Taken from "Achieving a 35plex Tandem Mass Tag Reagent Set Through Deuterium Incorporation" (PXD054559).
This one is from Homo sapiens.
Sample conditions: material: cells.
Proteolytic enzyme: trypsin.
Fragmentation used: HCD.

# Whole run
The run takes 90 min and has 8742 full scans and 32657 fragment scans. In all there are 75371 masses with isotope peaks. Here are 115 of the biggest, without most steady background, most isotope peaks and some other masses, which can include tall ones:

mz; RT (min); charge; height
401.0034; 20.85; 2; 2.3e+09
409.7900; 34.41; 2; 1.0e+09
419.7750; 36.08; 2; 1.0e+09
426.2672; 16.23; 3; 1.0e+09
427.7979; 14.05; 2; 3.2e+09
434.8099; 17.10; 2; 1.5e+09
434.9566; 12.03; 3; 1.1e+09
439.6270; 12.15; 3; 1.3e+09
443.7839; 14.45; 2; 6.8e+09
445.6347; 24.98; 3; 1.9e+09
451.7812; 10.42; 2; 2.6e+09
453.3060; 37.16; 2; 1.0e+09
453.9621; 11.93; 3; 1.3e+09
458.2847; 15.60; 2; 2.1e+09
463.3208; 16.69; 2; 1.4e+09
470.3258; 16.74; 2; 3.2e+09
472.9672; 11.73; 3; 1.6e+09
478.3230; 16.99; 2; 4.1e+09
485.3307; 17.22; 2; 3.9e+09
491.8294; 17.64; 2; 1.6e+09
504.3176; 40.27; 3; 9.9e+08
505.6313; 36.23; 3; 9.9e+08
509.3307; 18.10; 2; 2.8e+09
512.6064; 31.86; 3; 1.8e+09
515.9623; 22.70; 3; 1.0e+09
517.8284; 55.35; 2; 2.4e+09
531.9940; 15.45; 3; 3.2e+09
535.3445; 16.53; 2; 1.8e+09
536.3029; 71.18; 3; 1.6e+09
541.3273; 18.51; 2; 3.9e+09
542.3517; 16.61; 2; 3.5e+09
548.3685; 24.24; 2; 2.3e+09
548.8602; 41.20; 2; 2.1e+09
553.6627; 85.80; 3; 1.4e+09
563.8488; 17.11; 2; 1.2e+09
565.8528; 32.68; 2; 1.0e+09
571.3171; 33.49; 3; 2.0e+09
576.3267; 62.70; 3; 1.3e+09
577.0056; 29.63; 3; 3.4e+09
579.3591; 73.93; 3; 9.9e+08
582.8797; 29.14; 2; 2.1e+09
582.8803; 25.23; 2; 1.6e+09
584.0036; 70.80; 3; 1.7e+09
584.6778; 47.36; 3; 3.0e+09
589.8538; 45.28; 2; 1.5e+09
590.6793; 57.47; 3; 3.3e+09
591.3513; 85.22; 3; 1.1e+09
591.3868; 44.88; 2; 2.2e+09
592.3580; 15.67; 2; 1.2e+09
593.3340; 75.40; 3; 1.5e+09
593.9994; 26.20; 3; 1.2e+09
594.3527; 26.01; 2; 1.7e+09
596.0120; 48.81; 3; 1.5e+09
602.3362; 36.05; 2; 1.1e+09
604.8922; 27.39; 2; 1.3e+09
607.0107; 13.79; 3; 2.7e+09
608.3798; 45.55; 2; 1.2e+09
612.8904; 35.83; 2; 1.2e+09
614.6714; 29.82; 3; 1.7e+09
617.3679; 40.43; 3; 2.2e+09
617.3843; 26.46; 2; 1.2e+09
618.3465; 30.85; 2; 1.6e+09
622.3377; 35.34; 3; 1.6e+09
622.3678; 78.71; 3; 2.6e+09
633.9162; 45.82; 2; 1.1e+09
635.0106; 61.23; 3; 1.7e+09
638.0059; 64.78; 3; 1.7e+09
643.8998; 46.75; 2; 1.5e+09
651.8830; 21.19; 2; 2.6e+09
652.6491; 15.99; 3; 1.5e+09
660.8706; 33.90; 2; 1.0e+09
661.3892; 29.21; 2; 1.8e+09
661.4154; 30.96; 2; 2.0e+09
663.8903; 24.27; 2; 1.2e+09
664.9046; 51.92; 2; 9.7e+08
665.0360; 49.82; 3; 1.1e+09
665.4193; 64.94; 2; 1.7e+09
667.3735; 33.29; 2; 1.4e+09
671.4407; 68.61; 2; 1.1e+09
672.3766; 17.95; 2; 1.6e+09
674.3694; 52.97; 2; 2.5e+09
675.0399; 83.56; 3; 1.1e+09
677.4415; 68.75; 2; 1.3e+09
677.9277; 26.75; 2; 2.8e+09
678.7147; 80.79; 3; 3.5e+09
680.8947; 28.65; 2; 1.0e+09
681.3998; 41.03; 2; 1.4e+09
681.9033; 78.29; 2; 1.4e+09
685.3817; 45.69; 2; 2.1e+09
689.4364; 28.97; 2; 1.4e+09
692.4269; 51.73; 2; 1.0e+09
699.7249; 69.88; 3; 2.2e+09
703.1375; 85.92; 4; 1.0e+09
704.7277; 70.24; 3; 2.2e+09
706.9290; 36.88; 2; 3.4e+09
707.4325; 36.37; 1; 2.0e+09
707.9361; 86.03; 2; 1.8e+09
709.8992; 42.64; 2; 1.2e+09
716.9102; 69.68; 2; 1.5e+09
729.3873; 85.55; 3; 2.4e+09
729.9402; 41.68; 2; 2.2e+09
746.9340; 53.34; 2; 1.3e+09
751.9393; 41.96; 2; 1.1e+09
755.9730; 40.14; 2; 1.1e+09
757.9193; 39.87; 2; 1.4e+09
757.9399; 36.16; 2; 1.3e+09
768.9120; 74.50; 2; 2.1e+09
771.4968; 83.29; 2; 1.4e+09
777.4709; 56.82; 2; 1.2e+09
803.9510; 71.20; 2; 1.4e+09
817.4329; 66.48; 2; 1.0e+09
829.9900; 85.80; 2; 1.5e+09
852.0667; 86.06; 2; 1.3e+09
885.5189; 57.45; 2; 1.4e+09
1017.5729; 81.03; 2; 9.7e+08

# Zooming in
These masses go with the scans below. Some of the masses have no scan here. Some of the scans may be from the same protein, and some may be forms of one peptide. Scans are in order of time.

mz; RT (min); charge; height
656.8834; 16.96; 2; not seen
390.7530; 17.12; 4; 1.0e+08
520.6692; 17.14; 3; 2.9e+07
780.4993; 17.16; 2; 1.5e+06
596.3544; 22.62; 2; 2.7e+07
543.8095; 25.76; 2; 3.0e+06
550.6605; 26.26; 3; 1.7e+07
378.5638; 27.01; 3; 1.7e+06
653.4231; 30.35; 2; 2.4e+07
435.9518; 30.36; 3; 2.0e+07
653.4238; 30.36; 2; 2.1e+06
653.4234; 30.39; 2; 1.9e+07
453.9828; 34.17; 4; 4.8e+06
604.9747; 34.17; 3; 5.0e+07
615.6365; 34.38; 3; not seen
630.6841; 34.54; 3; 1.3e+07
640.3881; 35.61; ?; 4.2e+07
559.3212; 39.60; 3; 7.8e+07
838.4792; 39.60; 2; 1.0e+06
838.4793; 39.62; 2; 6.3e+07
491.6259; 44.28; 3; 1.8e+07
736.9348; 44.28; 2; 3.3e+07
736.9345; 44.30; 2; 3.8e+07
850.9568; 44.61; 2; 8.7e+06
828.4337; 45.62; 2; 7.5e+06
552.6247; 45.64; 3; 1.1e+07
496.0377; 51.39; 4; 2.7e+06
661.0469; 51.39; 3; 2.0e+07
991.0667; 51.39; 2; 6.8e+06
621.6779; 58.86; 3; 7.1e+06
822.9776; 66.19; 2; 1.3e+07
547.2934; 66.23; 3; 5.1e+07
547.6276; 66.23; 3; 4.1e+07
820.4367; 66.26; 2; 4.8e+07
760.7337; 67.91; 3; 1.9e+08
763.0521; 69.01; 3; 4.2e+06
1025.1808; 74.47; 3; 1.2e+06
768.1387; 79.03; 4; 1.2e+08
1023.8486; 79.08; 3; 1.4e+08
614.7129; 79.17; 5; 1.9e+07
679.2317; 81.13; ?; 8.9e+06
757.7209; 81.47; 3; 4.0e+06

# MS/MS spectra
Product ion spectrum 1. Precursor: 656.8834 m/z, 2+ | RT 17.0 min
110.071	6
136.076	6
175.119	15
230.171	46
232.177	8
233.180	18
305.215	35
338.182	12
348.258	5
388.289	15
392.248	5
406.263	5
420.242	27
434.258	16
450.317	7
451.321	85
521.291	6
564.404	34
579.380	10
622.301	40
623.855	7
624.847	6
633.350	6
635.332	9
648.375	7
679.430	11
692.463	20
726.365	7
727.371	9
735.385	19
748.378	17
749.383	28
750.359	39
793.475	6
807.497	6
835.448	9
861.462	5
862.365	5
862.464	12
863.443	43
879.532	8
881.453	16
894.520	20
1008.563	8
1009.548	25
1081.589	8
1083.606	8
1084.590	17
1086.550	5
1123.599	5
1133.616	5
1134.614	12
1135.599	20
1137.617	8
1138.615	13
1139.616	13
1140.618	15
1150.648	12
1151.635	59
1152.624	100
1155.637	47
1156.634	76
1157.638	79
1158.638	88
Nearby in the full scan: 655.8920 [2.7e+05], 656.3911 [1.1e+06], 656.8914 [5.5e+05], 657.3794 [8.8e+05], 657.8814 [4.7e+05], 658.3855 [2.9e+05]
Identified fragments: none made
Best candidate: no peptide assigned

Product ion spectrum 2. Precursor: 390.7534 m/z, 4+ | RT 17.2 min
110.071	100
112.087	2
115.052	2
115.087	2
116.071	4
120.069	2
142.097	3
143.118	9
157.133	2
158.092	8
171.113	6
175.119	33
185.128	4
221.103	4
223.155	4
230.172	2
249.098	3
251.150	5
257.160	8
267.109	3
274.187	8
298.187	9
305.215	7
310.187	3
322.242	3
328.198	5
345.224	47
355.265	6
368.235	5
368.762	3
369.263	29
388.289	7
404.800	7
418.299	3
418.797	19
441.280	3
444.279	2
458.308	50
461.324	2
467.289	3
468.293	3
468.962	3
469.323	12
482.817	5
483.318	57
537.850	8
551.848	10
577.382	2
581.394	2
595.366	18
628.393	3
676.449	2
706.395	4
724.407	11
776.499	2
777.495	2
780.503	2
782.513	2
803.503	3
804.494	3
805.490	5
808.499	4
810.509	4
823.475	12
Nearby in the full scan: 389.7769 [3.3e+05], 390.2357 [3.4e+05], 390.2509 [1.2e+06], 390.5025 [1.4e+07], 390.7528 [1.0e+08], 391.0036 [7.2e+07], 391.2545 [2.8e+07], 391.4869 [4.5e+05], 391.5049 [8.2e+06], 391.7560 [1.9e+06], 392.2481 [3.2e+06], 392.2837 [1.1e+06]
Identified fragments: {"y1": 175.119, "y2": 274.187, "y3": 345.224, "y4": 458.308, "y5": 595.366, "y5++": 298.187, "y6": 724.407, "y7": 823.475, "b1++": 369.263, "b2++": 418.797, "b3++": 483.318, "b4++": 551.848, "b4+++": 368.235, "y1-NH3": 158.092, "y2-NH3": 257.160, "y3-NH3": 328.198, "y4-NH3": 441.280, "y6-H2O": 706.395, "int. AV-CO": 143.118, "int. LA-CO": 157.133, "int. AV": 171.113, "int. LA": 185.128, "int. HL-CO": 223.155, "int. EH-H2O": 249.098, "int. HL": 251.150, "int. EH": 267.109, "imm. H": 110.071, "imm. R-NH3": 112.087, "intact tag": 305.215}
Best candidate: (+304.21)-K(+304.21)VEHLAVR
Reliability: 99%

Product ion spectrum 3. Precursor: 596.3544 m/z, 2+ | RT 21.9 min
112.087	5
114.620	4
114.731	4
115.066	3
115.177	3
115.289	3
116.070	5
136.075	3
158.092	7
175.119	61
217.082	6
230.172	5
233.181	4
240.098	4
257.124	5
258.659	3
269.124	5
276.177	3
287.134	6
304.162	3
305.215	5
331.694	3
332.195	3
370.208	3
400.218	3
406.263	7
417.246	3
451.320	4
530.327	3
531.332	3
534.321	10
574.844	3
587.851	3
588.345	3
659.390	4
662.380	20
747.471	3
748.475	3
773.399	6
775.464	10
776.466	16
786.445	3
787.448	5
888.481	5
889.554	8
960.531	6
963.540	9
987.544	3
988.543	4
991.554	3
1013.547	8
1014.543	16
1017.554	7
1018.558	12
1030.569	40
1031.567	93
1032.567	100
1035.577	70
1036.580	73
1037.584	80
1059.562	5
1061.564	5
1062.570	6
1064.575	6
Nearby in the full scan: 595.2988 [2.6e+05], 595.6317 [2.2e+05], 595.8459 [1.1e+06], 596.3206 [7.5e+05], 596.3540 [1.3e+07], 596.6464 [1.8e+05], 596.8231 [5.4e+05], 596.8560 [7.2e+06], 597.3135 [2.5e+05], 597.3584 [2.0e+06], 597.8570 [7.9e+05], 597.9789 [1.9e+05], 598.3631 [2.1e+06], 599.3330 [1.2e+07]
Identified fragments: {"y1": 175.119, "y2": 304.162, "y3": 417.246, "y4": 530.327, "y6": 786.445, "b1": 406.263, "b2": 534.321, "b3": 662.380, "b4": 775.464, "y1-NH3": 158.092, "y2-NH3": 287.134, "y3-NH3": 400.218, "a4": 747.471, "imm. R-NH3": 112.087, "intact tag": 305.215}
Best candidate: (+304.21)-TQQLLER
Reliability: 99%

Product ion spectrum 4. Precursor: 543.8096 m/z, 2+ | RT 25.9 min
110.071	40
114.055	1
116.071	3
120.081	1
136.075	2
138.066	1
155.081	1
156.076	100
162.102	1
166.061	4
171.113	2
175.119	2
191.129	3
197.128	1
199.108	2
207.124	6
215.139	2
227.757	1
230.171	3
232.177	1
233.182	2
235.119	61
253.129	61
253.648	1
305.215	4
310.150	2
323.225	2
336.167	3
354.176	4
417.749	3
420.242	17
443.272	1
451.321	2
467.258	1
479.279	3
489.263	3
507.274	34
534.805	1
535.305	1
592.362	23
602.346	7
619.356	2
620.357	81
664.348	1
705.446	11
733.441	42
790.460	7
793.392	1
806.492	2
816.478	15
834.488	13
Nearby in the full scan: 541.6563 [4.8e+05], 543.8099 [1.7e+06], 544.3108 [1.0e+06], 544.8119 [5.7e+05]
Identified fragments: {"y1": 156.076, "y2": 253.129, "y3": 354.176, "y4": 467.258, "b1": 420.242, "b2": 507.274, "b3": 620.357, "b4": 733.441, "b5": 834.488, "y1-H2O": 138.066, "y2-H2O": 235.119, "y3-H2O": 336.167, "b2-H2O": 489.263, "b3-H2O": 602.346, "b5-H2O": 816.478, "a2": 479.279, "a3": 592.362, "a4": 705.446, "a5": 806.492, "precursor-H2O++": 534.805, "int. TP-CO": 171.113, "int. IT-H2O": 197.128, "int. TP": 199.108, "int. IT": 215.139, "imm. H": 110.071, "intact tag": 305.215, "precursor-H2O++ iso1": 535.305}
Best candidate: (+304.21)-DSLITPH
Reliability: 99%

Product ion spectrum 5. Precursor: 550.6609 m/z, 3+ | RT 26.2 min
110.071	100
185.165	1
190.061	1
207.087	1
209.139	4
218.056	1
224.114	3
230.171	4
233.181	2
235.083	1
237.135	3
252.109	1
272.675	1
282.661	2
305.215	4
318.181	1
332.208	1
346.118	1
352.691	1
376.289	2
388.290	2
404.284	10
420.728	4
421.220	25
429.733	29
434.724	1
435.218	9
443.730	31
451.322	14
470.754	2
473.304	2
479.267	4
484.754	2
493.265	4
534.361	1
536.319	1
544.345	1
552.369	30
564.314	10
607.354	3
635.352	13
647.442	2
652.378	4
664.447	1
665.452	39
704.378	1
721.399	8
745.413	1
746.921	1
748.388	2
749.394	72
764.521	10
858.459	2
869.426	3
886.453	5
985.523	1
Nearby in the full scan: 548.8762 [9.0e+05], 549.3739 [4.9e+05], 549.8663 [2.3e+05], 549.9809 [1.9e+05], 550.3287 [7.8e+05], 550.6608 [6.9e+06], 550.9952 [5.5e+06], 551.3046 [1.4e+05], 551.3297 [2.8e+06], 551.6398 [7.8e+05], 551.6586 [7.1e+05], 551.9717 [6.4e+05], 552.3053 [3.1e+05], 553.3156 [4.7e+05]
Identified fragments: {"y1": 451.322, "y2": 552.369, "y3": 665.452, "y4": 764.521, "b1": 404.284, "b2": 564.314, "b3": 635.352, "b4": 749.394, "b5": 886.453, "b5++": 443.730, "b6": 985.523, "b6++": 493.265, "y2-H2O": 534.361, "y3-H2O": 647.442, "b5-NH3": 869.426, "b5-H2O++": 434.724, "b5-NH3++": 435.218, "b6-NH3++": 484.754, "a1": 376.289, "a2": 536.319, "a3": 607.354, "a4": 721.399, "a5": 858.459, "int. HV-CO": 209.139, "int. NH-CO": 224.114, "int. HV": 237.135, "int. NH": 252.109, "int. C(+57.02)AN": 346.118, "imm. H": 110.071, "intact tag": 305.215}
Best candidate: (+304.21)-VC(+57.02)ANHVITK(+304.21)
Reliability: 99%

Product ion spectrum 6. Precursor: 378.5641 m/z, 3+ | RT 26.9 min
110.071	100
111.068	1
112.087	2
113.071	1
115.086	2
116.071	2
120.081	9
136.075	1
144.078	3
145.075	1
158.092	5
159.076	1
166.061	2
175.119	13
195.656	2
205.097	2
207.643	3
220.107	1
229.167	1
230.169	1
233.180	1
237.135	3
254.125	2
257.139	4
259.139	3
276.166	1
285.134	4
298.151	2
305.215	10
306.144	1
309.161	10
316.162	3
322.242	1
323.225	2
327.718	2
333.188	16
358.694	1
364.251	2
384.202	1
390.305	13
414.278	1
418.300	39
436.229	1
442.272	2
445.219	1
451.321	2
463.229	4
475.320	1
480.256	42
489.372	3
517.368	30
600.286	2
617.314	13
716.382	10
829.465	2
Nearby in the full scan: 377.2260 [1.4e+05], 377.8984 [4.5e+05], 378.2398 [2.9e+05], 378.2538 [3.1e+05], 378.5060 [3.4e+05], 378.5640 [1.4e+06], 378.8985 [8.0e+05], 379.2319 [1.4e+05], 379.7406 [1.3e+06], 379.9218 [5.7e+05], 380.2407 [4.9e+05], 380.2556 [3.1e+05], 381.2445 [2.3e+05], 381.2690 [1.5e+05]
Identified fragments: {"y1": 175.119, "y3": 333.188, "y4": 480.256, "y5": 617.314, "y5++": 309.161, "y6": 716.382, "y6++": 358.694, "b1": 418.300, "b2": 517.368, "b3++": 327.718, "y1-NH3": 158.092, "y3-NH3": 316.162, "y4-NH3": 463.229, "y5-NH3": 600.286, "a1": 390.305, "a2": 489.372, "int. SA": 159.076, "int. VH": 237.135, "int. HF-CO": 257.139, "int. HF": 285.134, "int. FSA": 306.144, "int. VHF": 384.202, "imm. H": 110.071, "imm. R-NH3": 112.087, "imm. F": 120.081, "intact tag": 305.215}
Best candidate: (+304.21)-LVHFSAR
Reliability: 98%

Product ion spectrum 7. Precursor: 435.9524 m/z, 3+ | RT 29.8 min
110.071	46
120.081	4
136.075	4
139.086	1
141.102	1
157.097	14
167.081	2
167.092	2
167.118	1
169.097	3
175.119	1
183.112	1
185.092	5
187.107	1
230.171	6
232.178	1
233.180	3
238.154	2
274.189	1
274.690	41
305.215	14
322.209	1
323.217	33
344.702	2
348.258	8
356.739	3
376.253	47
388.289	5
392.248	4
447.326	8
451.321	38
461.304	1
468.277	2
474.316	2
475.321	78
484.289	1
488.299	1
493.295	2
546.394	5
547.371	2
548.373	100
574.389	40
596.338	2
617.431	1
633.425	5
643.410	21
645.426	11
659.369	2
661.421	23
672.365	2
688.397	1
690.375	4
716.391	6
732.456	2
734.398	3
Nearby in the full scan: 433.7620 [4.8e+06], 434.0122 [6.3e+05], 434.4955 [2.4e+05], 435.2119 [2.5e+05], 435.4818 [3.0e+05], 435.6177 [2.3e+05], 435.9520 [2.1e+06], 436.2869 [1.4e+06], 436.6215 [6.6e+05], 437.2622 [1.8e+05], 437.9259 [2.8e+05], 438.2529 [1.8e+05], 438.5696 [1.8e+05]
Identified fragments: {"y1": 451.321, "y2": 548.373, "y2++": 274.690, "y3": 645.426, "y3++": 323.217, "y4": 732.456, "b1": 376.253, "b2": 475.321, "b3": 574.389, "b4": 661.421, "b4-H2O": 643.410, "a1": 348.258, "a2": 447.326, "a3": 546.394, "a4": 633.425, "int. SP-CO": 157.097, "int. SP-H2O": 167.081, "int. VS-H2O": 169.097, "int. SP": 185.092, "int. VS": 187.107, "intact tag": 305.215}
Best candidate: (+304.21)-AVVSPPK(+304.21)
Reliability: 98%

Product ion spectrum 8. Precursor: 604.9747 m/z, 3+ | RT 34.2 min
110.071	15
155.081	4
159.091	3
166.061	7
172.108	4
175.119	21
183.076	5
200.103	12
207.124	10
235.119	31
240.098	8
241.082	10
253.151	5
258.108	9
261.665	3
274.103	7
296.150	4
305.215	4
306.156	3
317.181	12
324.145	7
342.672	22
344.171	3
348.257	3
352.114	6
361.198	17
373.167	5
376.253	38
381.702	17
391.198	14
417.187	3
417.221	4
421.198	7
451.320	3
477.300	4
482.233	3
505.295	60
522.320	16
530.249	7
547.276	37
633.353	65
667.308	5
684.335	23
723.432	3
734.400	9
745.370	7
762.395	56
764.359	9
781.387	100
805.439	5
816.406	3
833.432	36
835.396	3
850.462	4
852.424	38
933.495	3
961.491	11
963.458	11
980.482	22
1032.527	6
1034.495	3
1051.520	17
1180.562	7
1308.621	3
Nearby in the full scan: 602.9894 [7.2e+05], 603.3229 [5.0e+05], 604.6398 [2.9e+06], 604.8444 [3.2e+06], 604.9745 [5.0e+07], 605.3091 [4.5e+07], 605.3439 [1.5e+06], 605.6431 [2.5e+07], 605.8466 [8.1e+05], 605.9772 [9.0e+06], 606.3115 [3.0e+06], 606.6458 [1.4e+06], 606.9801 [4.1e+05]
Identified fragments: {"y1": 175.119, "y2": 361.198, "y3": 547.276, "y4": 684.335, "y4++": 342.672, "y5": 781.387, "y5++": 391.198, "y6": 852.424, "y7": 980.482, "y8": 1051.520, "y9": 1180.562, "y10": 1308.621, "b1": 376.253, "b2": 505.295, "b3": 633.353, "b4": 762.395, "b5": 833.432, "b6": 961.491, "b7": 1032.527, "y2-NH3": 344.171, "y3-NH3": 530.249, "y4-NH3": 667.308, "y5-NH3": 764.359, "y6-NH3": 835.396, "y7-NH3": 963.458, "y7-NH3++": 482.233, "y8-NH3": 1034.495, "b4-NH3": 745.370, "b5-NH3": 816.406, "a1": 348.257, "a2": 477.300, "a4": 734.400, "a5": 805.439, "a6": 933.495, "int. AQ-CO": 172.108, "int. AQ": 200.103, "int. PH-CO": 207.124, "int. PH": 235.119, "int. EQ-H2O": 240.098, "int. EQ": 258.108, "int. HW-CO": 296.150, "int. APH": 306.156, "int. HW": 324.145, "int. WW": 373.167, "int. PHW": 421.198, "imm. H": 110.071, "imm. W": 159.091, "intact tag": 305.215}
Best candidate: (+304.21)-AEQEAQAPHWWR
Reliability: 99%

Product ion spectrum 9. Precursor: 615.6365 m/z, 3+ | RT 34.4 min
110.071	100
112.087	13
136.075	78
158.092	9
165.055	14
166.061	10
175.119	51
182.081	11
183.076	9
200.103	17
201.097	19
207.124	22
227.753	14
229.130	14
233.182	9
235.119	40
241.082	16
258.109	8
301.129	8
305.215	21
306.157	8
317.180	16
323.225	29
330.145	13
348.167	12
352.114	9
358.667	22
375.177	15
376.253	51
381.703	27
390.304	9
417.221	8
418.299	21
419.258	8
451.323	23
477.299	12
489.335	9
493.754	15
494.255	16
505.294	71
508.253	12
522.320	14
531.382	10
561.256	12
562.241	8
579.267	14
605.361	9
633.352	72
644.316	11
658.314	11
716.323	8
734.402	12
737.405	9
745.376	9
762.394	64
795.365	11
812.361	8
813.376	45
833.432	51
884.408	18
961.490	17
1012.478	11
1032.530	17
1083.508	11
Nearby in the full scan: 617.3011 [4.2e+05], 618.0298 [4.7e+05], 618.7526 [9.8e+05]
Identified fragments: {"y1": 175.119, "y3": 579.267, "y4": 716.323, "y4++": 358.667, "y5": 813.376, "y6": 884.408, "y7": 1012.478, "y8": 1083.508, "b1": 376.253, "b2": 505.294, "b3": 633.352, "b4": 762.394, "b5": 833.432, "b6": 961.490, "b7": 1032.530, "y1-NH3": 158.092, "y2-H2O": 375.177, "y3-H2O": 561.256, "y3-NH3": 562.241, "b4-NH3": 745.376, "a2": 477.299, "a3": 605.361, "a4": 734.402, "int. AQ": 200.103, "int. PH-CO": 207.124, "int. PH": 235.119, "int. EQ": 258.109, "int. APH": 306.157, "imm. H": 110.071, "imm. R-NH3": 112.087, "intact tag": 305.215}
Best candidate: (+304.21)-AEQEAQAPHWW(+31.99)R
Reliability: 50%
Other contenders: (+304.21)-AEQEAQAPHW(+31.99)WR, probability 40%
The peaks do not settle the modification site.

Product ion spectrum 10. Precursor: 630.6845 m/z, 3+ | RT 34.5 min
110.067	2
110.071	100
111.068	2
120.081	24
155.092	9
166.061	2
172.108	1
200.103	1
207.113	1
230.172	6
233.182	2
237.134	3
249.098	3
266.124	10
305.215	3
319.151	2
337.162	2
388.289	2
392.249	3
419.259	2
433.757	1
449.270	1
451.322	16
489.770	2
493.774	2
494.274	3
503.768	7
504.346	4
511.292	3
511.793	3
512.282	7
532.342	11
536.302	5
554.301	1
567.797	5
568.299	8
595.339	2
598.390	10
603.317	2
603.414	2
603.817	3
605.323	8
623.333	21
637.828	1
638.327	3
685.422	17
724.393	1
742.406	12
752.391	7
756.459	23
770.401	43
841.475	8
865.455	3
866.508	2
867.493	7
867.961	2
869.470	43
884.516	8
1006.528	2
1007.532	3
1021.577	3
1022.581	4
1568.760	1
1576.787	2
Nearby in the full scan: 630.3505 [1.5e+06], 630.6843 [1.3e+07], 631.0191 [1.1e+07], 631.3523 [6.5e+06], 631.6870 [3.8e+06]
Identified fragments: {"y1": 451.322, "y2": 598.390, "y3": 685.422, "y4": 756.459, "y5": 884.516, "y6": 1021.577, "y6++": 511.292, "b1": 392.249, "b2": 449.270, "b3": 536.302, "b4": 623.333, "b5": 770.401, "b6": 869.470, "b7": 1006.528, "b7++": 503.768, "b8++": 567.797, "b9++": 603.317, "y5-H2O": 866.508, "y5-NH3": 867.493, "y5-H2O++": 433.757, "b4-H2O": 605.323, "b5-H2O": 752.391, "b10-H2O++": 637.828, "a4": 595.339, "a5": 742.406, "a6": 841.475, "int. QA-CO": 172.108, "int. QA": 200.103, "int. VH": 237.134, "int. HQ": 266.124, "int. HQA": 337.162, "imm. H": 110.071, "imm. F": 120.081, "intact tag": 305.215, "y6++ iso1": 511.793, "b7 iso1": 1007.532, "y6 iso1": 1022.581}
Best candidate: (+304.21)-SGSSFVHQASFK(+304.21)
Reliability: 99%

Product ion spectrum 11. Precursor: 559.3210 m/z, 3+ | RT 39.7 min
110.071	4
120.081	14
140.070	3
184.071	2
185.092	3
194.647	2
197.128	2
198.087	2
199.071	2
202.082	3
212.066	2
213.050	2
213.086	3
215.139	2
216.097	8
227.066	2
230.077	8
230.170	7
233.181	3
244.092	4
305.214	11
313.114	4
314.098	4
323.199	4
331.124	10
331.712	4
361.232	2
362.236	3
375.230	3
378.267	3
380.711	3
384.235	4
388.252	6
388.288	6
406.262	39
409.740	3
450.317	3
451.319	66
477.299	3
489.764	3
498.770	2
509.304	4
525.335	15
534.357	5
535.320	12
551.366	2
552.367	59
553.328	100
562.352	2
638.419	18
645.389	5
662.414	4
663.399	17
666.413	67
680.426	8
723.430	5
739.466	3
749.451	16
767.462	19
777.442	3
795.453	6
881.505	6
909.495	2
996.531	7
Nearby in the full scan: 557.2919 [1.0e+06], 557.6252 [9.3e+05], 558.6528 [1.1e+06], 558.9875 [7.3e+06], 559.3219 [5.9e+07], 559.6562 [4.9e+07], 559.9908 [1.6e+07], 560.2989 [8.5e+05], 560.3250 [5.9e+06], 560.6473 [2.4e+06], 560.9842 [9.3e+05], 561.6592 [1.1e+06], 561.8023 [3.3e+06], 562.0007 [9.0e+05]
Identified fragments: {"y1": 451.319, "y2": 552.367, "y3": 680.426, "y4": 795.453, "y5": 909.495, "b1": 406.262, "b2": 553.328, "b3": 666.413, "b4": 767.462, "b5": 881.505, "b6": 996.531, "y2-H2O": 534.357, "y3-H2O": 662.414, "y3-NH3": 663.399, "y3-H2O++": 331.712, "y4-H2O": 777.442, "b2-H2O": 535.320, "b4-H2O": 749.451, "a1": 378.267, "a2": 525.335, "a3": 638.419, "a4": 739.466, "int. LT-H2O": 197.128, "int. TN-H2O": 198.087, "int. ND-CO": 202.082, "int. LT": 215.139, "int. TN": 216.097, "int. ND": 230.077, "int. DQ": 244.092, "int. TND-H2O": 313.114, "int. TND": 331.124, "imm. F": 120.081, "intact tag": 305.214}
Best candidate: (+304.21)-TFLTNDQTK(+304.21)
Reliability: 99%

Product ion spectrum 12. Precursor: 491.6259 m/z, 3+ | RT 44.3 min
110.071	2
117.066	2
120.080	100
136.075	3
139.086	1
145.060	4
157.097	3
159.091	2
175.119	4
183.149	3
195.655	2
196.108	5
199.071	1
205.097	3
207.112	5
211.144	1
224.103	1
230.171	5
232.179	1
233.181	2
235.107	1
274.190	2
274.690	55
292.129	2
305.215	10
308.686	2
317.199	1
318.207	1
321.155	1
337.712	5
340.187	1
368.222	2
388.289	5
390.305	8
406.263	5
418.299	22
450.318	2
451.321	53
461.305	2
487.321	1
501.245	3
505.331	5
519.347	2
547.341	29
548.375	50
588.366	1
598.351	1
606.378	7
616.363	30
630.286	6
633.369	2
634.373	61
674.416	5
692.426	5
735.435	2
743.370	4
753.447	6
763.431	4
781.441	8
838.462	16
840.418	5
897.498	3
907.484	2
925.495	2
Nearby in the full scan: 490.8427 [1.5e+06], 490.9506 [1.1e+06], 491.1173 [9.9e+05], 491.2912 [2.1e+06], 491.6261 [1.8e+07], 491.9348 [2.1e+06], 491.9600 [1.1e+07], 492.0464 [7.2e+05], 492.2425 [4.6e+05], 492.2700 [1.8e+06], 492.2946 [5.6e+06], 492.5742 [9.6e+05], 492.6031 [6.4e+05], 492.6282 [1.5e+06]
Identified fragments: {"y1": 451.321, "y2": 548.375, "y2++": 274.690, "y3++": 318.207, "y4": 692.426, "b1": 418.299, "b2": 547.341, "b3": 634.373, "b4": 781.441, "b5": 838.462, "b6": 925.495, "y4-H2O": 674.416, "y4-H2O++": 337.712, "b3-H2O": 616.363, "b4-H2O": 763.431, "b6-H2O": 907.484, "a1": 390.305, "a2": 519.347, "a3": 606.378, "a4": 753.447, "a6": 897.498, "int. GS-CO": 117.066, "int. GS": 145.060, "int. FG": 205.097, "int. SF-CO": 207.112, "int. SF": 235.107, "int. SFG": 292.129, "imm. F": 120.080, "intact tag": 305.215}
Best candidate: (+304.21)-IESFGSPK(+304.21)
Reliability: 99%

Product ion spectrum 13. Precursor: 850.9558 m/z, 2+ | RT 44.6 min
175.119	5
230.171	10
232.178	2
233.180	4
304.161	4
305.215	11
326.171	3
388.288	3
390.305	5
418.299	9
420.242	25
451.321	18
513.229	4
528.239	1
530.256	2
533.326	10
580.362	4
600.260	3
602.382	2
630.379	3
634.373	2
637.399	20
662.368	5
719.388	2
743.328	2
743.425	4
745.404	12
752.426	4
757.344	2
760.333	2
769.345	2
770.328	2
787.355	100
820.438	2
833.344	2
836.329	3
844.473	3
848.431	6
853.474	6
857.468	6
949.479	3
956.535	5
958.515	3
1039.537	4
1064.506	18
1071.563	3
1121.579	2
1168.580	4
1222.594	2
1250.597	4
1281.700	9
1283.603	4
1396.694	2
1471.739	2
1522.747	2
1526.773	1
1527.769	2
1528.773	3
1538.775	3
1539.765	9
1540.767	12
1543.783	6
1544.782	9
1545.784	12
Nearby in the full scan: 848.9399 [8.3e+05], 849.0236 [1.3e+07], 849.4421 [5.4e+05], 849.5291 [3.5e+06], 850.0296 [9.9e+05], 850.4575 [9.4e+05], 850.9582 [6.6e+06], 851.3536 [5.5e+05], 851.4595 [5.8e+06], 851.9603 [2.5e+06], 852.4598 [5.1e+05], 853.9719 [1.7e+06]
Identified fragments: {"y1": 451.321, "y2": 637.399, "y3": 752.426, "y4": 853.474, "y6": 1039.537, "y7": 1168.580, "y8": 1283.603, "b1": 418.299, "b2": 533.326, "b3": 662.368, "b4": 719.388, "b5": 848.431, "b6": 949.479, "b7": 1064.506, "b8": 1250.597, "a1": 390.305, "a3": 634.373, "a5": 820.438, "a8": 1222.594, "intact tag": 305.215}
Best candidate: (+304.21)-IDEGETDWK(+304.21)
Reliability: 99%

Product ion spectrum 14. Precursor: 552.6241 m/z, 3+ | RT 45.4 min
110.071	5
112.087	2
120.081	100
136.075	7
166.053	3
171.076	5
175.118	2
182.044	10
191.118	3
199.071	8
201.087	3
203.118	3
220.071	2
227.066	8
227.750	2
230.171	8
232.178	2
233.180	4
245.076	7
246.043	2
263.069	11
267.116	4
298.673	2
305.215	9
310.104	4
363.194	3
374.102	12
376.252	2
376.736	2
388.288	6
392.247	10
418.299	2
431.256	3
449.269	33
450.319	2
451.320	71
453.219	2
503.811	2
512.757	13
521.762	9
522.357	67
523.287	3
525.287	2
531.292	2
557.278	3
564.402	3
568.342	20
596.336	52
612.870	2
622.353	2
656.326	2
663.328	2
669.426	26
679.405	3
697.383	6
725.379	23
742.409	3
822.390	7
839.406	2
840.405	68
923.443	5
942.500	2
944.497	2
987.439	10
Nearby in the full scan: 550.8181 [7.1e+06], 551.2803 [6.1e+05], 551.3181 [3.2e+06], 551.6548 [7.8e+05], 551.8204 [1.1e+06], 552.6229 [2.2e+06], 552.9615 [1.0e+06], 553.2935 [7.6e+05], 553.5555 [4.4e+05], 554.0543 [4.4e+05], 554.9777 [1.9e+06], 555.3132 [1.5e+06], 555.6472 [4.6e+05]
Identified fragments: {"y1": 451.320, "y2": 522.357, "y3": 669.426, "b1": 392.247, "b2": 449.269, "b3": 596.336, "b4": 725.379, "b5": 840.405, "b6": 987.439, "y6-H2O++": 521.762, "b2-H2O": 431.256, "b5-H2O": 822.390, "b6-CH4SO": 923.443, "a3": 568.342, "a4": 697.383, "precursor-CH4SO+++": 531.292, "int. ED-H2O": 227.066, "int. ED": 245.076, "int. DM(+15.99)": 263.069, "imm. F": 120.081, "intact tag": 305.215}
Best candidate: (+304.21)-SGFEDM(+15.99)FAK(+304.21)
Reliability: 99%

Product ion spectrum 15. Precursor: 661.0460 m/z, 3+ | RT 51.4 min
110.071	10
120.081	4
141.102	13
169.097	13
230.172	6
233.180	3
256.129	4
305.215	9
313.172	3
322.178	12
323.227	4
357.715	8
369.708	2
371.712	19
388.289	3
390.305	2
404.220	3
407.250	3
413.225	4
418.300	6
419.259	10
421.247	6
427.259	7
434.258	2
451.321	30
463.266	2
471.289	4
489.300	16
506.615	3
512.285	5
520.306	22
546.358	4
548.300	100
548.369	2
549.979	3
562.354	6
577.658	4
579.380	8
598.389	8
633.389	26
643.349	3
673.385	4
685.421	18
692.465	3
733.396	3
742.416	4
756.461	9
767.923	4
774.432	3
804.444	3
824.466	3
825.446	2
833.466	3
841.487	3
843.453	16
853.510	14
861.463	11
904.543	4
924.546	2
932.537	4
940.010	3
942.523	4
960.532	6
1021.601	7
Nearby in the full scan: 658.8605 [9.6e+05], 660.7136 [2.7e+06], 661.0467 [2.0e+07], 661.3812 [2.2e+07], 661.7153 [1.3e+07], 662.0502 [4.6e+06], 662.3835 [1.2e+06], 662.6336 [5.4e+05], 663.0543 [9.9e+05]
Identified fragments: {"y1": 451.321, "y2": 598.389, "y3": 685.421, "y4": 756.461, "y5": 853.510, "y5++": 427.259, "y6": 924.546, "y7": 1021.601, "b2": 489.300, "b4": 673.385, "b5": 774.432, "b6": 861.463, "b7": 960.532, "b2-H2O": 471.289, "b6-H2O": 843.453, "b7-H2O": 942.523, "a6": 833.466, "a7": 932.537, "int. PAS": 256.129, "imm. F": 120.081, "intact tag": 305.215}
Best candidate: (+304.21)-PSPSTSVPAPASFK(+304.21)
Reliability: 99%

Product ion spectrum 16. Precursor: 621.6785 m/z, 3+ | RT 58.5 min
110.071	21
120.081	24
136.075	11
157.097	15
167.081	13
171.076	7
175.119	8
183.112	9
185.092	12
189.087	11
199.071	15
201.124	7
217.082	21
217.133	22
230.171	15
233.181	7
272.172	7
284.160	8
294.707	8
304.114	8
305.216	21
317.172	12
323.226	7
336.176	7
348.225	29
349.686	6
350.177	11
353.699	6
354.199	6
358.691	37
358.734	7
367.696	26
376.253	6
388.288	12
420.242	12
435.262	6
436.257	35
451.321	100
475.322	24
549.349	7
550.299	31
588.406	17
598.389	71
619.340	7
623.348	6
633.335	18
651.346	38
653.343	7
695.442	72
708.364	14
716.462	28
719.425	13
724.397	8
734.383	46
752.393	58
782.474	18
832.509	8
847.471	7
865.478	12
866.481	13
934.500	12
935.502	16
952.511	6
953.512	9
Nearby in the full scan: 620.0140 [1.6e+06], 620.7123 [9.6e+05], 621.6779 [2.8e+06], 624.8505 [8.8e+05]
Identified fragments: {"y1": 451.321, "y2": 598.389, "y3": 695.442, "y3++": 348.225, "y4": 782.474, "b1": 436.257, "b2": 550.299, "b3": 651.346, "b4": 752.393, "b5": 865.478, "b6": 952.511, "b3-H2O": 633.335, "b4-H2O": 734.383, "b5-H2O": 847.471, "b6-H2O": 934.500, "a3": 623.348, "a4": 724.397, "int. SP-CO": 157.097, "int. SP-H2O": 167.081, "int. LS-H2O": 183.112, "int. SP": 185.092, "int. SE-CO": 189.087, "int. SE-H2O": 199.071, "int. LS": 201.124, "int. SE": 217.082, "int. SES": 304.114, "imm. F": 120.081, "intact tag": 305.216, "b5 iso1": 866.481}
Best candidate: (+304.21)-MNTTLSESPFK(+304.21)
Reliability: 99%

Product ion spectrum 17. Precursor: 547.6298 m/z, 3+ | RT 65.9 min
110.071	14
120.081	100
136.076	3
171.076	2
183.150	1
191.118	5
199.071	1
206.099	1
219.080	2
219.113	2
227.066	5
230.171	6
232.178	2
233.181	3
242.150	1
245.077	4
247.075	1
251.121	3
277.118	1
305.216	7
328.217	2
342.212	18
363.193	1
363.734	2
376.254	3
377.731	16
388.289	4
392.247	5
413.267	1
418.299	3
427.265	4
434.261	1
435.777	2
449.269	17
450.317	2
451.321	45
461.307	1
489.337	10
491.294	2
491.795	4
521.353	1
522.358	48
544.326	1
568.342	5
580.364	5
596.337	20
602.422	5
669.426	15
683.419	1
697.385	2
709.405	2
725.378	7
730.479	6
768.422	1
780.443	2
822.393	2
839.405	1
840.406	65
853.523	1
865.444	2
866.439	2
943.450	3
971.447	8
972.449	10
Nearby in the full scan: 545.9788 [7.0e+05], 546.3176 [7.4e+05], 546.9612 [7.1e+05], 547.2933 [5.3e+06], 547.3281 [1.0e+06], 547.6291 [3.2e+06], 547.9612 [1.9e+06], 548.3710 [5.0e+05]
Identified fragments: {"y1": 451.321, "y2": 522.358, "y3": 669.426, "b1": 392.247, "b2": 449.269, "b3": 596.337, "b4": 725.378, "b5": 840.406, "b6": 971.447, "b5-H2O": 822.393, "a3": 568.342, "a4": 697.385, "a6": 943.450, "int. FA-CO": 191.118, "int. DM-CO": 219.080, "int. FA": 219.113, "int. ED-H2O": 227.066, "int. ED": 245.077, "int. DM": 247.075, "int. FE": 277.118, "imm. F": 120.081, "intact tag": 305.216, "b6 iso1": 972.449}
Best candidate: (+304.21)-SGFEDMFAK(+304.21) with an M+1 precursor
Reliability: 99%

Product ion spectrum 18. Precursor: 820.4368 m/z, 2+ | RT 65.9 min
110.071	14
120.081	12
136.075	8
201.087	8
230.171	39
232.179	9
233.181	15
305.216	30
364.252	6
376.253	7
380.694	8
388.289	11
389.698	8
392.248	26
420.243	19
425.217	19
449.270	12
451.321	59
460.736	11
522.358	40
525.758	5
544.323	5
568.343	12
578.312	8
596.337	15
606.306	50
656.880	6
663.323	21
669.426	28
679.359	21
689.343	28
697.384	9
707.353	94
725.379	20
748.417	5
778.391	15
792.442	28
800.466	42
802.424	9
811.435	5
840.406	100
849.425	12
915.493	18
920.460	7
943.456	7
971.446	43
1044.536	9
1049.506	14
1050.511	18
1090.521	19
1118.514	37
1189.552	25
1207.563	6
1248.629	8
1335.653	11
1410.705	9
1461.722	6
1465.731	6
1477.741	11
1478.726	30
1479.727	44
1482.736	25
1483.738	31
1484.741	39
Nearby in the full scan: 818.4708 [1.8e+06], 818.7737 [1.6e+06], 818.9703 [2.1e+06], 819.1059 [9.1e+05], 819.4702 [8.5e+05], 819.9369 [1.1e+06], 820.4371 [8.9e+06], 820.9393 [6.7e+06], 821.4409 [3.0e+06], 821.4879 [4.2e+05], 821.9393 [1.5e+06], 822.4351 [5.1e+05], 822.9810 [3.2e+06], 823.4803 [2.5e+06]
Against scan 14, this peptide measures about 15.99 Da lighter. The peaks in common include that scan's b1, b2, b3, b4, b5, y1, y2 and y3. Shifted by that mass: that scan's b6 to 971.446.
Identified fragments: {"y1": 451.321, "y2": 522.358, "y3": 669.426, "y4": 800.466, "y5": 915.493, "y6": 1044.536, "y8": 1248.629, "b1": 392.248, "b2": 449.270, "b3": 596.337, "b4": 725.379, "b5": 840.406, "b6": 971.446, "b7": 1118.514, "b8": 1189.552, "a1": 364.252, "a3": 568.343, "a4": 697.384, "a6": 943.456, "a7": 1090.521, "precursor-H2O++": 811.435, "imm. F": 120.081, "intact tag": 305.216}
Best candidate: (+304.21)-SGFEDMFAK(+304.21)
Reliability: 99%

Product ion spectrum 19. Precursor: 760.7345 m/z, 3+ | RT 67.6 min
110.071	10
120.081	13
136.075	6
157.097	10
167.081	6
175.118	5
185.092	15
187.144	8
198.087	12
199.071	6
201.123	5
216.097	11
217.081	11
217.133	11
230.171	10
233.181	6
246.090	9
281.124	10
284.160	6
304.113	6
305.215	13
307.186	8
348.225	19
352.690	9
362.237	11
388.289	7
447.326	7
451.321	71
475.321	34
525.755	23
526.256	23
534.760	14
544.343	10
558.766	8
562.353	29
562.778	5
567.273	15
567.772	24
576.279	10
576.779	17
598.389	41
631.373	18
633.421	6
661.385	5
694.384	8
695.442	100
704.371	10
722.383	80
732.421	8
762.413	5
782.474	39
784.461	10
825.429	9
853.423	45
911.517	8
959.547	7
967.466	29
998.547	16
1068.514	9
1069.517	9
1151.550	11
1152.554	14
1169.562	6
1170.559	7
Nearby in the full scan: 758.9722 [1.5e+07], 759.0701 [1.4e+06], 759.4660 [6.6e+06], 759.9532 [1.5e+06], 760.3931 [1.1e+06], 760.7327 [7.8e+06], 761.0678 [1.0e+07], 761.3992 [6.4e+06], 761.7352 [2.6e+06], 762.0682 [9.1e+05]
Against scan 16, the neutral mass is about 417.17 Da heavier. Recurring here: that scan's y1, y2, y3, y3++ and y4. Shifted by that mass: scan 16's b1 to 853.423 (b5 here), b2 to 967.466 (b6 here), b3 to 1068.514 (b7 here), b4 to 1169.562 (b8 here).
Identified fragments: {"y1": 451.321, "y2": 598.389, "y3": 695.442, "y3++": 348.225, "y4": 782.474, "y5": 911.517, "y6": 998.547, "b1": 362.237, "b2": 475.321, "b3": 562.353, "b4": 722.383, "b5": 853.423, "b6": 967.466, "b7": 1068.514, "b8": 1169.562, "b3-H2O": 544.343, "b4-H2O": 704.371, "b8-H2O": 1151.550, "a2": 447.326, "a4": 694.384, "a5": 825.429, "int. SP-CO": 157.097, "int. SP-H2O": 167.081, "int. SP": 185.092, "int. NT-H2O": 198.087, "int. SE-H2O": 199.071, "int. IS": 201.123, "int. NT": 216.097, "int. SE": 217.081, "int. MN": 246.090, "int. SES": 304.113, "imm. F": 120.081, "intact tag": 305.215, "b7 iso1": 1069.517, "b8-H2O iso1": 1152.554, "b8 iso1": 1170.559}
Best candidate: (+304.21)-GISC(+57.02)MNTTLSESPFK(+304.21)
Reliability: 99%

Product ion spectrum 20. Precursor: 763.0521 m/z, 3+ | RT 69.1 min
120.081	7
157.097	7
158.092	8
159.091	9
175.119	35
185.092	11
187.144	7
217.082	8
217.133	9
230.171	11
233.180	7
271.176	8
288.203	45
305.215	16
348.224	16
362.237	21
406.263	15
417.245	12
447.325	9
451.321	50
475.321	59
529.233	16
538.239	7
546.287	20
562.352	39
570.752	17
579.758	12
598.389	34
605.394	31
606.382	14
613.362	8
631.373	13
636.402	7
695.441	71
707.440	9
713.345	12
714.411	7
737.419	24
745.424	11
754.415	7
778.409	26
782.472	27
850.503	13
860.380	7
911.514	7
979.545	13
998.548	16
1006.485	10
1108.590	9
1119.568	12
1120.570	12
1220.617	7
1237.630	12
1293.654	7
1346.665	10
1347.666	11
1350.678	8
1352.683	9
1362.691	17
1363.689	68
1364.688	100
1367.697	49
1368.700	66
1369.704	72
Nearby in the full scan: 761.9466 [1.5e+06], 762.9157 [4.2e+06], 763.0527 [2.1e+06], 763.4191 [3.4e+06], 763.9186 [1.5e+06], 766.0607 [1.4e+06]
Relative to scan 19, this peptide measures about 6.95 Da heavier. The peaks in common include scan 19's b3, y1, y2, y3, y3++, y4, y5 and y6. Moved by the same mass: that scan's b5 to 860.380.
Identified fragments: {"y1": 451.321, "y2": 598.389, "y3": 695.441, "y3++": 348.224, "y4": 782.472, "y5": 911.514, "y6": 998.548, "b1": 362.237, "b2": 475.321, "b3": 562.352, "b4": 713.345, "b5": 860.380, "a2": 447.325, "imm. F": 120.081, "intact tag": 305.215}
Best candidate: (+304.21)-GISC(+47.98)M(+15.99)NTTLSESPFK(+304.21)
Reliability: 90%

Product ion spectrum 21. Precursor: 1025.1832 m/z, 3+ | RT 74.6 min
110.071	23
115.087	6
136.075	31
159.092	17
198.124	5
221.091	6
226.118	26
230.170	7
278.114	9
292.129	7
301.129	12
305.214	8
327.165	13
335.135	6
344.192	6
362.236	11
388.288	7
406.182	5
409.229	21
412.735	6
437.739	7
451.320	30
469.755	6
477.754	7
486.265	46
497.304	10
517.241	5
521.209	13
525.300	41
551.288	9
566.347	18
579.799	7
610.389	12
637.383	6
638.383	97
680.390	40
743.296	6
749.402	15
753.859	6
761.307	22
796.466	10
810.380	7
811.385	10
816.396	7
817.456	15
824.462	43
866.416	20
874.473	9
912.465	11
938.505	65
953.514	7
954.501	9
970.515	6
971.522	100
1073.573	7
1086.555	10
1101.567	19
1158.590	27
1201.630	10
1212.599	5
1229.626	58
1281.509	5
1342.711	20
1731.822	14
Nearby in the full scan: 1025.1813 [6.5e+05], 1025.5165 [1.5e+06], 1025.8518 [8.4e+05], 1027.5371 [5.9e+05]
Identified fragments: {"y1": 451.320, "y2": 566.347, "y3": 680.390, "y4": 817.456, "y4++": 409.229, "y5": 874.473, "y5++": 437.739, "y6": 971.522, "y6++": 486.265, "y7": 1086.555, "y10++": 753.859, "y12": 1731.822, "y12++": 866.416, "b1": 362.236, "b2": 525.300, "b3": 638.383, "b4": 824.462, "b5": 938.505, "b6": 1101.567, "b7": 1158.590, "b8": 1229.626, "b9": 1342.711, "y6-H2O": 953.514, "y6-NH3": 954.501, "y6-NH3++": 477.754, "b8-NH3": 1212.599, "a2": 497.304, "a3": 610.389, "a4": 796.466, "a6": 1073.573, "a8": 1201.630, "int. PQ-CO": 198.124, "int. YG": 221.091, "int. PQ": 226.118, "int. NY": 278.114, "int. TW(+3.99)": 292.129, "int. WN": 301.129, "int. PQT": 327.165, "int. NYG": 335.135, "int. PGHN": 406.182, "int. PQTW(+3.99)": 517.241, "int. PGHND": 521.209, "int. PQTW(+3.99)ED": 761.307, "imm. H": 110.071, "imm. Y": 136.075, "imm. W": 159.092, "intact tag": 305.214}
Best candidate: (+304.21)-GYIWNYGAIPQTW(+3.99)EDPGHNDK(+304.21)
Reliability: 85%

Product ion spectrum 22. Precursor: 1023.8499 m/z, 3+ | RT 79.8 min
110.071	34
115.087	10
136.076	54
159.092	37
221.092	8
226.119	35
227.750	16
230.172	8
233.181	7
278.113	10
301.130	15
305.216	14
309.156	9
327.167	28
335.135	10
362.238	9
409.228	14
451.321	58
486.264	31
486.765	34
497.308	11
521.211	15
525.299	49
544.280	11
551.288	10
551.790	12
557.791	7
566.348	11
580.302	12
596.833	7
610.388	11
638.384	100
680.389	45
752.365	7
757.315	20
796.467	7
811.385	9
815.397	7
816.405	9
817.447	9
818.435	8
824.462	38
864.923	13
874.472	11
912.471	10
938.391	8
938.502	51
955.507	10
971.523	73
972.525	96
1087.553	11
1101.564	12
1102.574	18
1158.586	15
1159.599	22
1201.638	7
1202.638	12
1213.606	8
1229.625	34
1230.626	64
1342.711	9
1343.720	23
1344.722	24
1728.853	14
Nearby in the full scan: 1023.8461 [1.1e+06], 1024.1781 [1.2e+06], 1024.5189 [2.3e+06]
Relative to scan 21, the neutral mass is about 4.00 Da lighter. Recurring here: scan 21's y1, y2, y3, y4, y4++, y5, y6 and y6++.
Identified fragments: {"y1": 451.321, "y2": 566.348, "y3": 680.389, "y4": 817.447, "y4++": 409.228, "y5": 874.472, "y6": 971.523, "y6++": 486.264, "b1": 362.238, "b2": 525.299, "b3": 638.384, "b4": 824.462, "b5": 938.502, "b6": 1101.564, "b7": 1158.586, "b8": 1229.625, "b9": 1342.711, "a2": 497.308, "a3": 610.388, "a4": 796.467, "a8": 1201.638, "int. YG": 221.092, "int. PQ": 226.119, "int. NY": 278.113, "int. WN": 301.130, "int. PQT-H2O": 309.156, "int. PQT": 327.167, "int. NYG": 335.135, "int. WNYG": 521.211, "int. PQTWED": 757.315, "imm. H": 110.071, "imm. Y": 136.076, "imm. W": 159.092, "intact tag": 305.216, "y6++ iso1": 486.765}
Best candidate: (+304.21)-GYIWNYGAIPQTWEDPGHNDK(+304.21)
Reliability: 99%

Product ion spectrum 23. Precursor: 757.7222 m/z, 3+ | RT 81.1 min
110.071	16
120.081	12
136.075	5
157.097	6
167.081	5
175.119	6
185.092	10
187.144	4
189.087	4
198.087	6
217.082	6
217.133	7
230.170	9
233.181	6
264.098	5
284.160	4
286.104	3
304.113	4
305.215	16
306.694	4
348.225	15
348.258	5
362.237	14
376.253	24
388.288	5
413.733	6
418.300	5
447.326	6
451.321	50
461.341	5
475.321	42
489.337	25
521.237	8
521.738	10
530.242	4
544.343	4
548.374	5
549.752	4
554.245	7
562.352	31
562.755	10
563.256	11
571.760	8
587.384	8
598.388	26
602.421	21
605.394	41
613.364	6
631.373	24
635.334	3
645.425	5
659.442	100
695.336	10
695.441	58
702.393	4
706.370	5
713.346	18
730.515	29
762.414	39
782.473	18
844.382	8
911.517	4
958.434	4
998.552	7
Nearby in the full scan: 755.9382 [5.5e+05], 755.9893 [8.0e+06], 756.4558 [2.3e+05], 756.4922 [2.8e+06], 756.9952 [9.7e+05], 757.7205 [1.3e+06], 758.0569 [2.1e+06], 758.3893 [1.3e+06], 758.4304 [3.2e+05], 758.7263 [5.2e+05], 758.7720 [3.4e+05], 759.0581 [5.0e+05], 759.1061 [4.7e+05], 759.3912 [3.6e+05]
Relative to scan 19, the neutral mass is about 9.04 Da lighter. Recurring here: that scan's b3, y1, y2, y3, y3++, y4, y5 and y6. Shifted by that mass: scan 19's b4 to 713.346, b5 to 844.382, b6 to 958.434.
Identified fragments: {"y1": 451.321, "y2": 598.388, "y3": 695.441, "y3++": 348.225, "y4": 782.473, "y5": 911.517, "y6": 998.552, "b1": 362.237, "b2": 475.321, "b3": 562.352, "b4": 713.346, "b5": 844.382, "b6": 958.434, "b3-H2O": 544.343, "b4-H2O": 695.336, "a2": 447.326, "int. SES-H2O": 286.104, "int. SES": 304.113, "imm. F": 120.081, "intact tag": 305.215}
Best candidate: (+304.21)-GISC(+47.98)MNTTLSESPFK(+304.21)
Reliability: 90%

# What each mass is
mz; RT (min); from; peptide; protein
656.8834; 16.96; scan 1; unlabelled; -
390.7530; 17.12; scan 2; (+304.21)-K(+304.21)VEHLAVR; RANBP2 (or a close relative)
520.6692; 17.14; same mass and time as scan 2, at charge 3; (+304.21)-K(+304.21)VEHLAVR; RANBP2 (or a close relative)
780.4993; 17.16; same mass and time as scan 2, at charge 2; (+304.21)-K(+304.21)VEHLAVR; RANBP2 (or a close relative)
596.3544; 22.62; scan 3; (+304.21)-TQQLLER; MRPL38
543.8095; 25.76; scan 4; (+304.21)-DSLITPH; RANBP2 (or a close relative)
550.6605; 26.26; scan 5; (+304.21)-VC(+57.02)ANHVITK(+304.21); RANBP2
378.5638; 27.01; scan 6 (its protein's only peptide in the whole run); (+304.21)-LVHFSAR; KCTD11 (rests on one peptide)
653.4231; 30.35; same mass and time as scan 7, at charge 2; (+304.21)-AVVSPPK(+304.21); RANBP2 (or a close relative)
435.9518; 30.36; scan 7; (+304.21)-AVVSPPK(+304.21); RANBP2 (or a close relative)
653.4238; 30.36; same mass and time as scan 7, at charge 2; (+304.21)-AVVSPPK(+304.21); RANBP2 (or a close relative)
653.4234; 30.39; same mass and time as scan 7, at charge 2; (+304.21)-AVVSPPK(+304.21); RANBP2 (or a close relative)
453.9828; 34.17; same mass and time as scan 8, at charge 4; (+304.21)-AEQEAQAPHWWR; MRPL38
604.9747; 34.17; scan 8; (+304.21)-AEQEAQAPHWWR; MRPL38
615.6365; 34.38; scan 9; (+304.21)-AEQEAQAPHWW(+31.99)R (site uncertain); MRPL38
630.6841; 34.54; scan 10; (+304.21)-SGSSFVHQASFK(+304.21); RANBP2
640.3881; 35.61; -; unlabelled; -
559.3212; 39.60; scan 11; (+304.21)-TFLTNDQTK(+304.21); RANBP2 (or a close relative)
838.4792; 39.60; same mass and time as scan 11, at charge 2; (+304.21)-TFLTNDQTK(+304.21); RANBP2 (or a close relative)
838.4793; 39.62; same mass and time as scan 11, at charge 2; (+304.21)-TFLTNDQTK(+304.21); RANBP2 (or a close relative)
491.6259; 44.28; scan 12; (+304.21)-IESFGSPK(+304.21); RANBP2
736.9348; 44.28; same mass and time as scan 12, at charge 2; (+304.21)-IESFGSPK(+304.21); RANBP2
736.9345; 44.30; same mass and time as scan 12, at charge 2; (+304.21)-IESFGSPK(+304.21); RANBP2
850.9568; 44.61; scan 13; (+304.21)-IDEGETDWK(+304.21); PPA1 (or a close relative)
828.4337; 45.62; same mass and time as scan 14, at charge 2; (+304.21)-SGFEDM(+15.99)FAK(+304.21); RANBP2
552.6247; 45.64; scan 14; (+304.21)-SGFEDM(+15.99)FAK(+304.21); RANBP2
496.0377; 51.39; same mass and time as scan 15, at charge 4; (+304.21)-PSPSTSVPAPASFK(+304.21); RANBP2
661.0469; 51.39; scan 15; (+304.21)-PSPSTSVPAPASFK(+304.21); RANBP2
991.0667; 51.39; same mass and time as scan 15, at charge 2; (+304.21)-PSPSTSVPAPASFK(+304.21); RANBP2
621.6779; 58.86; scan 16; (+304.21)-MNTTLSESPFK(+304.21); PPA1
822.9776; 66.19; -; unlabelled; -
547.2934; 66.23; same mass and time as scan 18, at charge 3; (+304.21)-SGFEDMFAK(+304.21); RANBP2
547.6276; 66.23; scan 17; (+304.21)-SGFEDMFAK(+304.21) with an M+1 precursor; RANBP2
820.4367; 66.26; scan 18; (+304.21)-SGFEDMFAK(+304.21); RANBP2
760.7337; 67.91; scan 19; (+304.21)-GISC(+57.02)MNTTLSESPFK(+304.21); PPA1
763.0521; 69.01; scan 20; (+304.21)-GISC(+47.98)M(+15.99)NTTLSESPFK(+304.21); PPA1
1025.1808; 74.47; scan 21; (+304.21)-GYIWNYGAIPQTW(+3.99)EDPGHNDK(+304.21); PPA1
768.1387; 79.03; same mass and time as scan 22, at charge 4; (+304.21)-GYIWNYGAIPQTWEDPGHNDK(+304.21); PPA1
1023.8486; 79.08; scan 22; (+304.21)-GYIWNYGAIPQTWEDPGHNDK(+304.21); PPA1
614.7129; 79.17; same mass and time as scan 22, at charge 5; (+304.21)-GYIWNYGAIPQTWEDPGHNDK(+304.21); PPA1
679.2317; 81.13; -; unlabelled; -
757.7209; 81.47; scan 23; (+304.21)-GISC(+47.98)MNTTLSESPFK(+304.21); PPA1

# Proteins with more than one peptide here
- Scans 2, 4, 5, 7, 10, 11, 12, 14, 15, 17 and 18: 9 peptides of E3 SUMO-protein ligase RanBP2 (RANBP2, P49792). These scans cover residues 1447-1458, 1534-1542, 1572-1585, 2182-2190, 2415-2422, 2446-2452, 2507-2513, 2981-2989 and 3202-3209 of its 3224 residues. 4 of the peptides could also come from a close relative.
- Scans 3, 8 and 9: 2 peptides of Large ribosomal subunit protein mL38 (MRPL38, Q96DV4). These scans cover residues 61-72 and 100-106 of its 380 residues.
- Scans 13, 16, 19, 20, 21, 22 and 23: 4 peptides of Inorganic pyrophosphatase (PPA1, Q15181). These scans cover residues 89-109, 147-155 and 239-253 of its 289 residues. 1 of the peptides could also come from a close relative.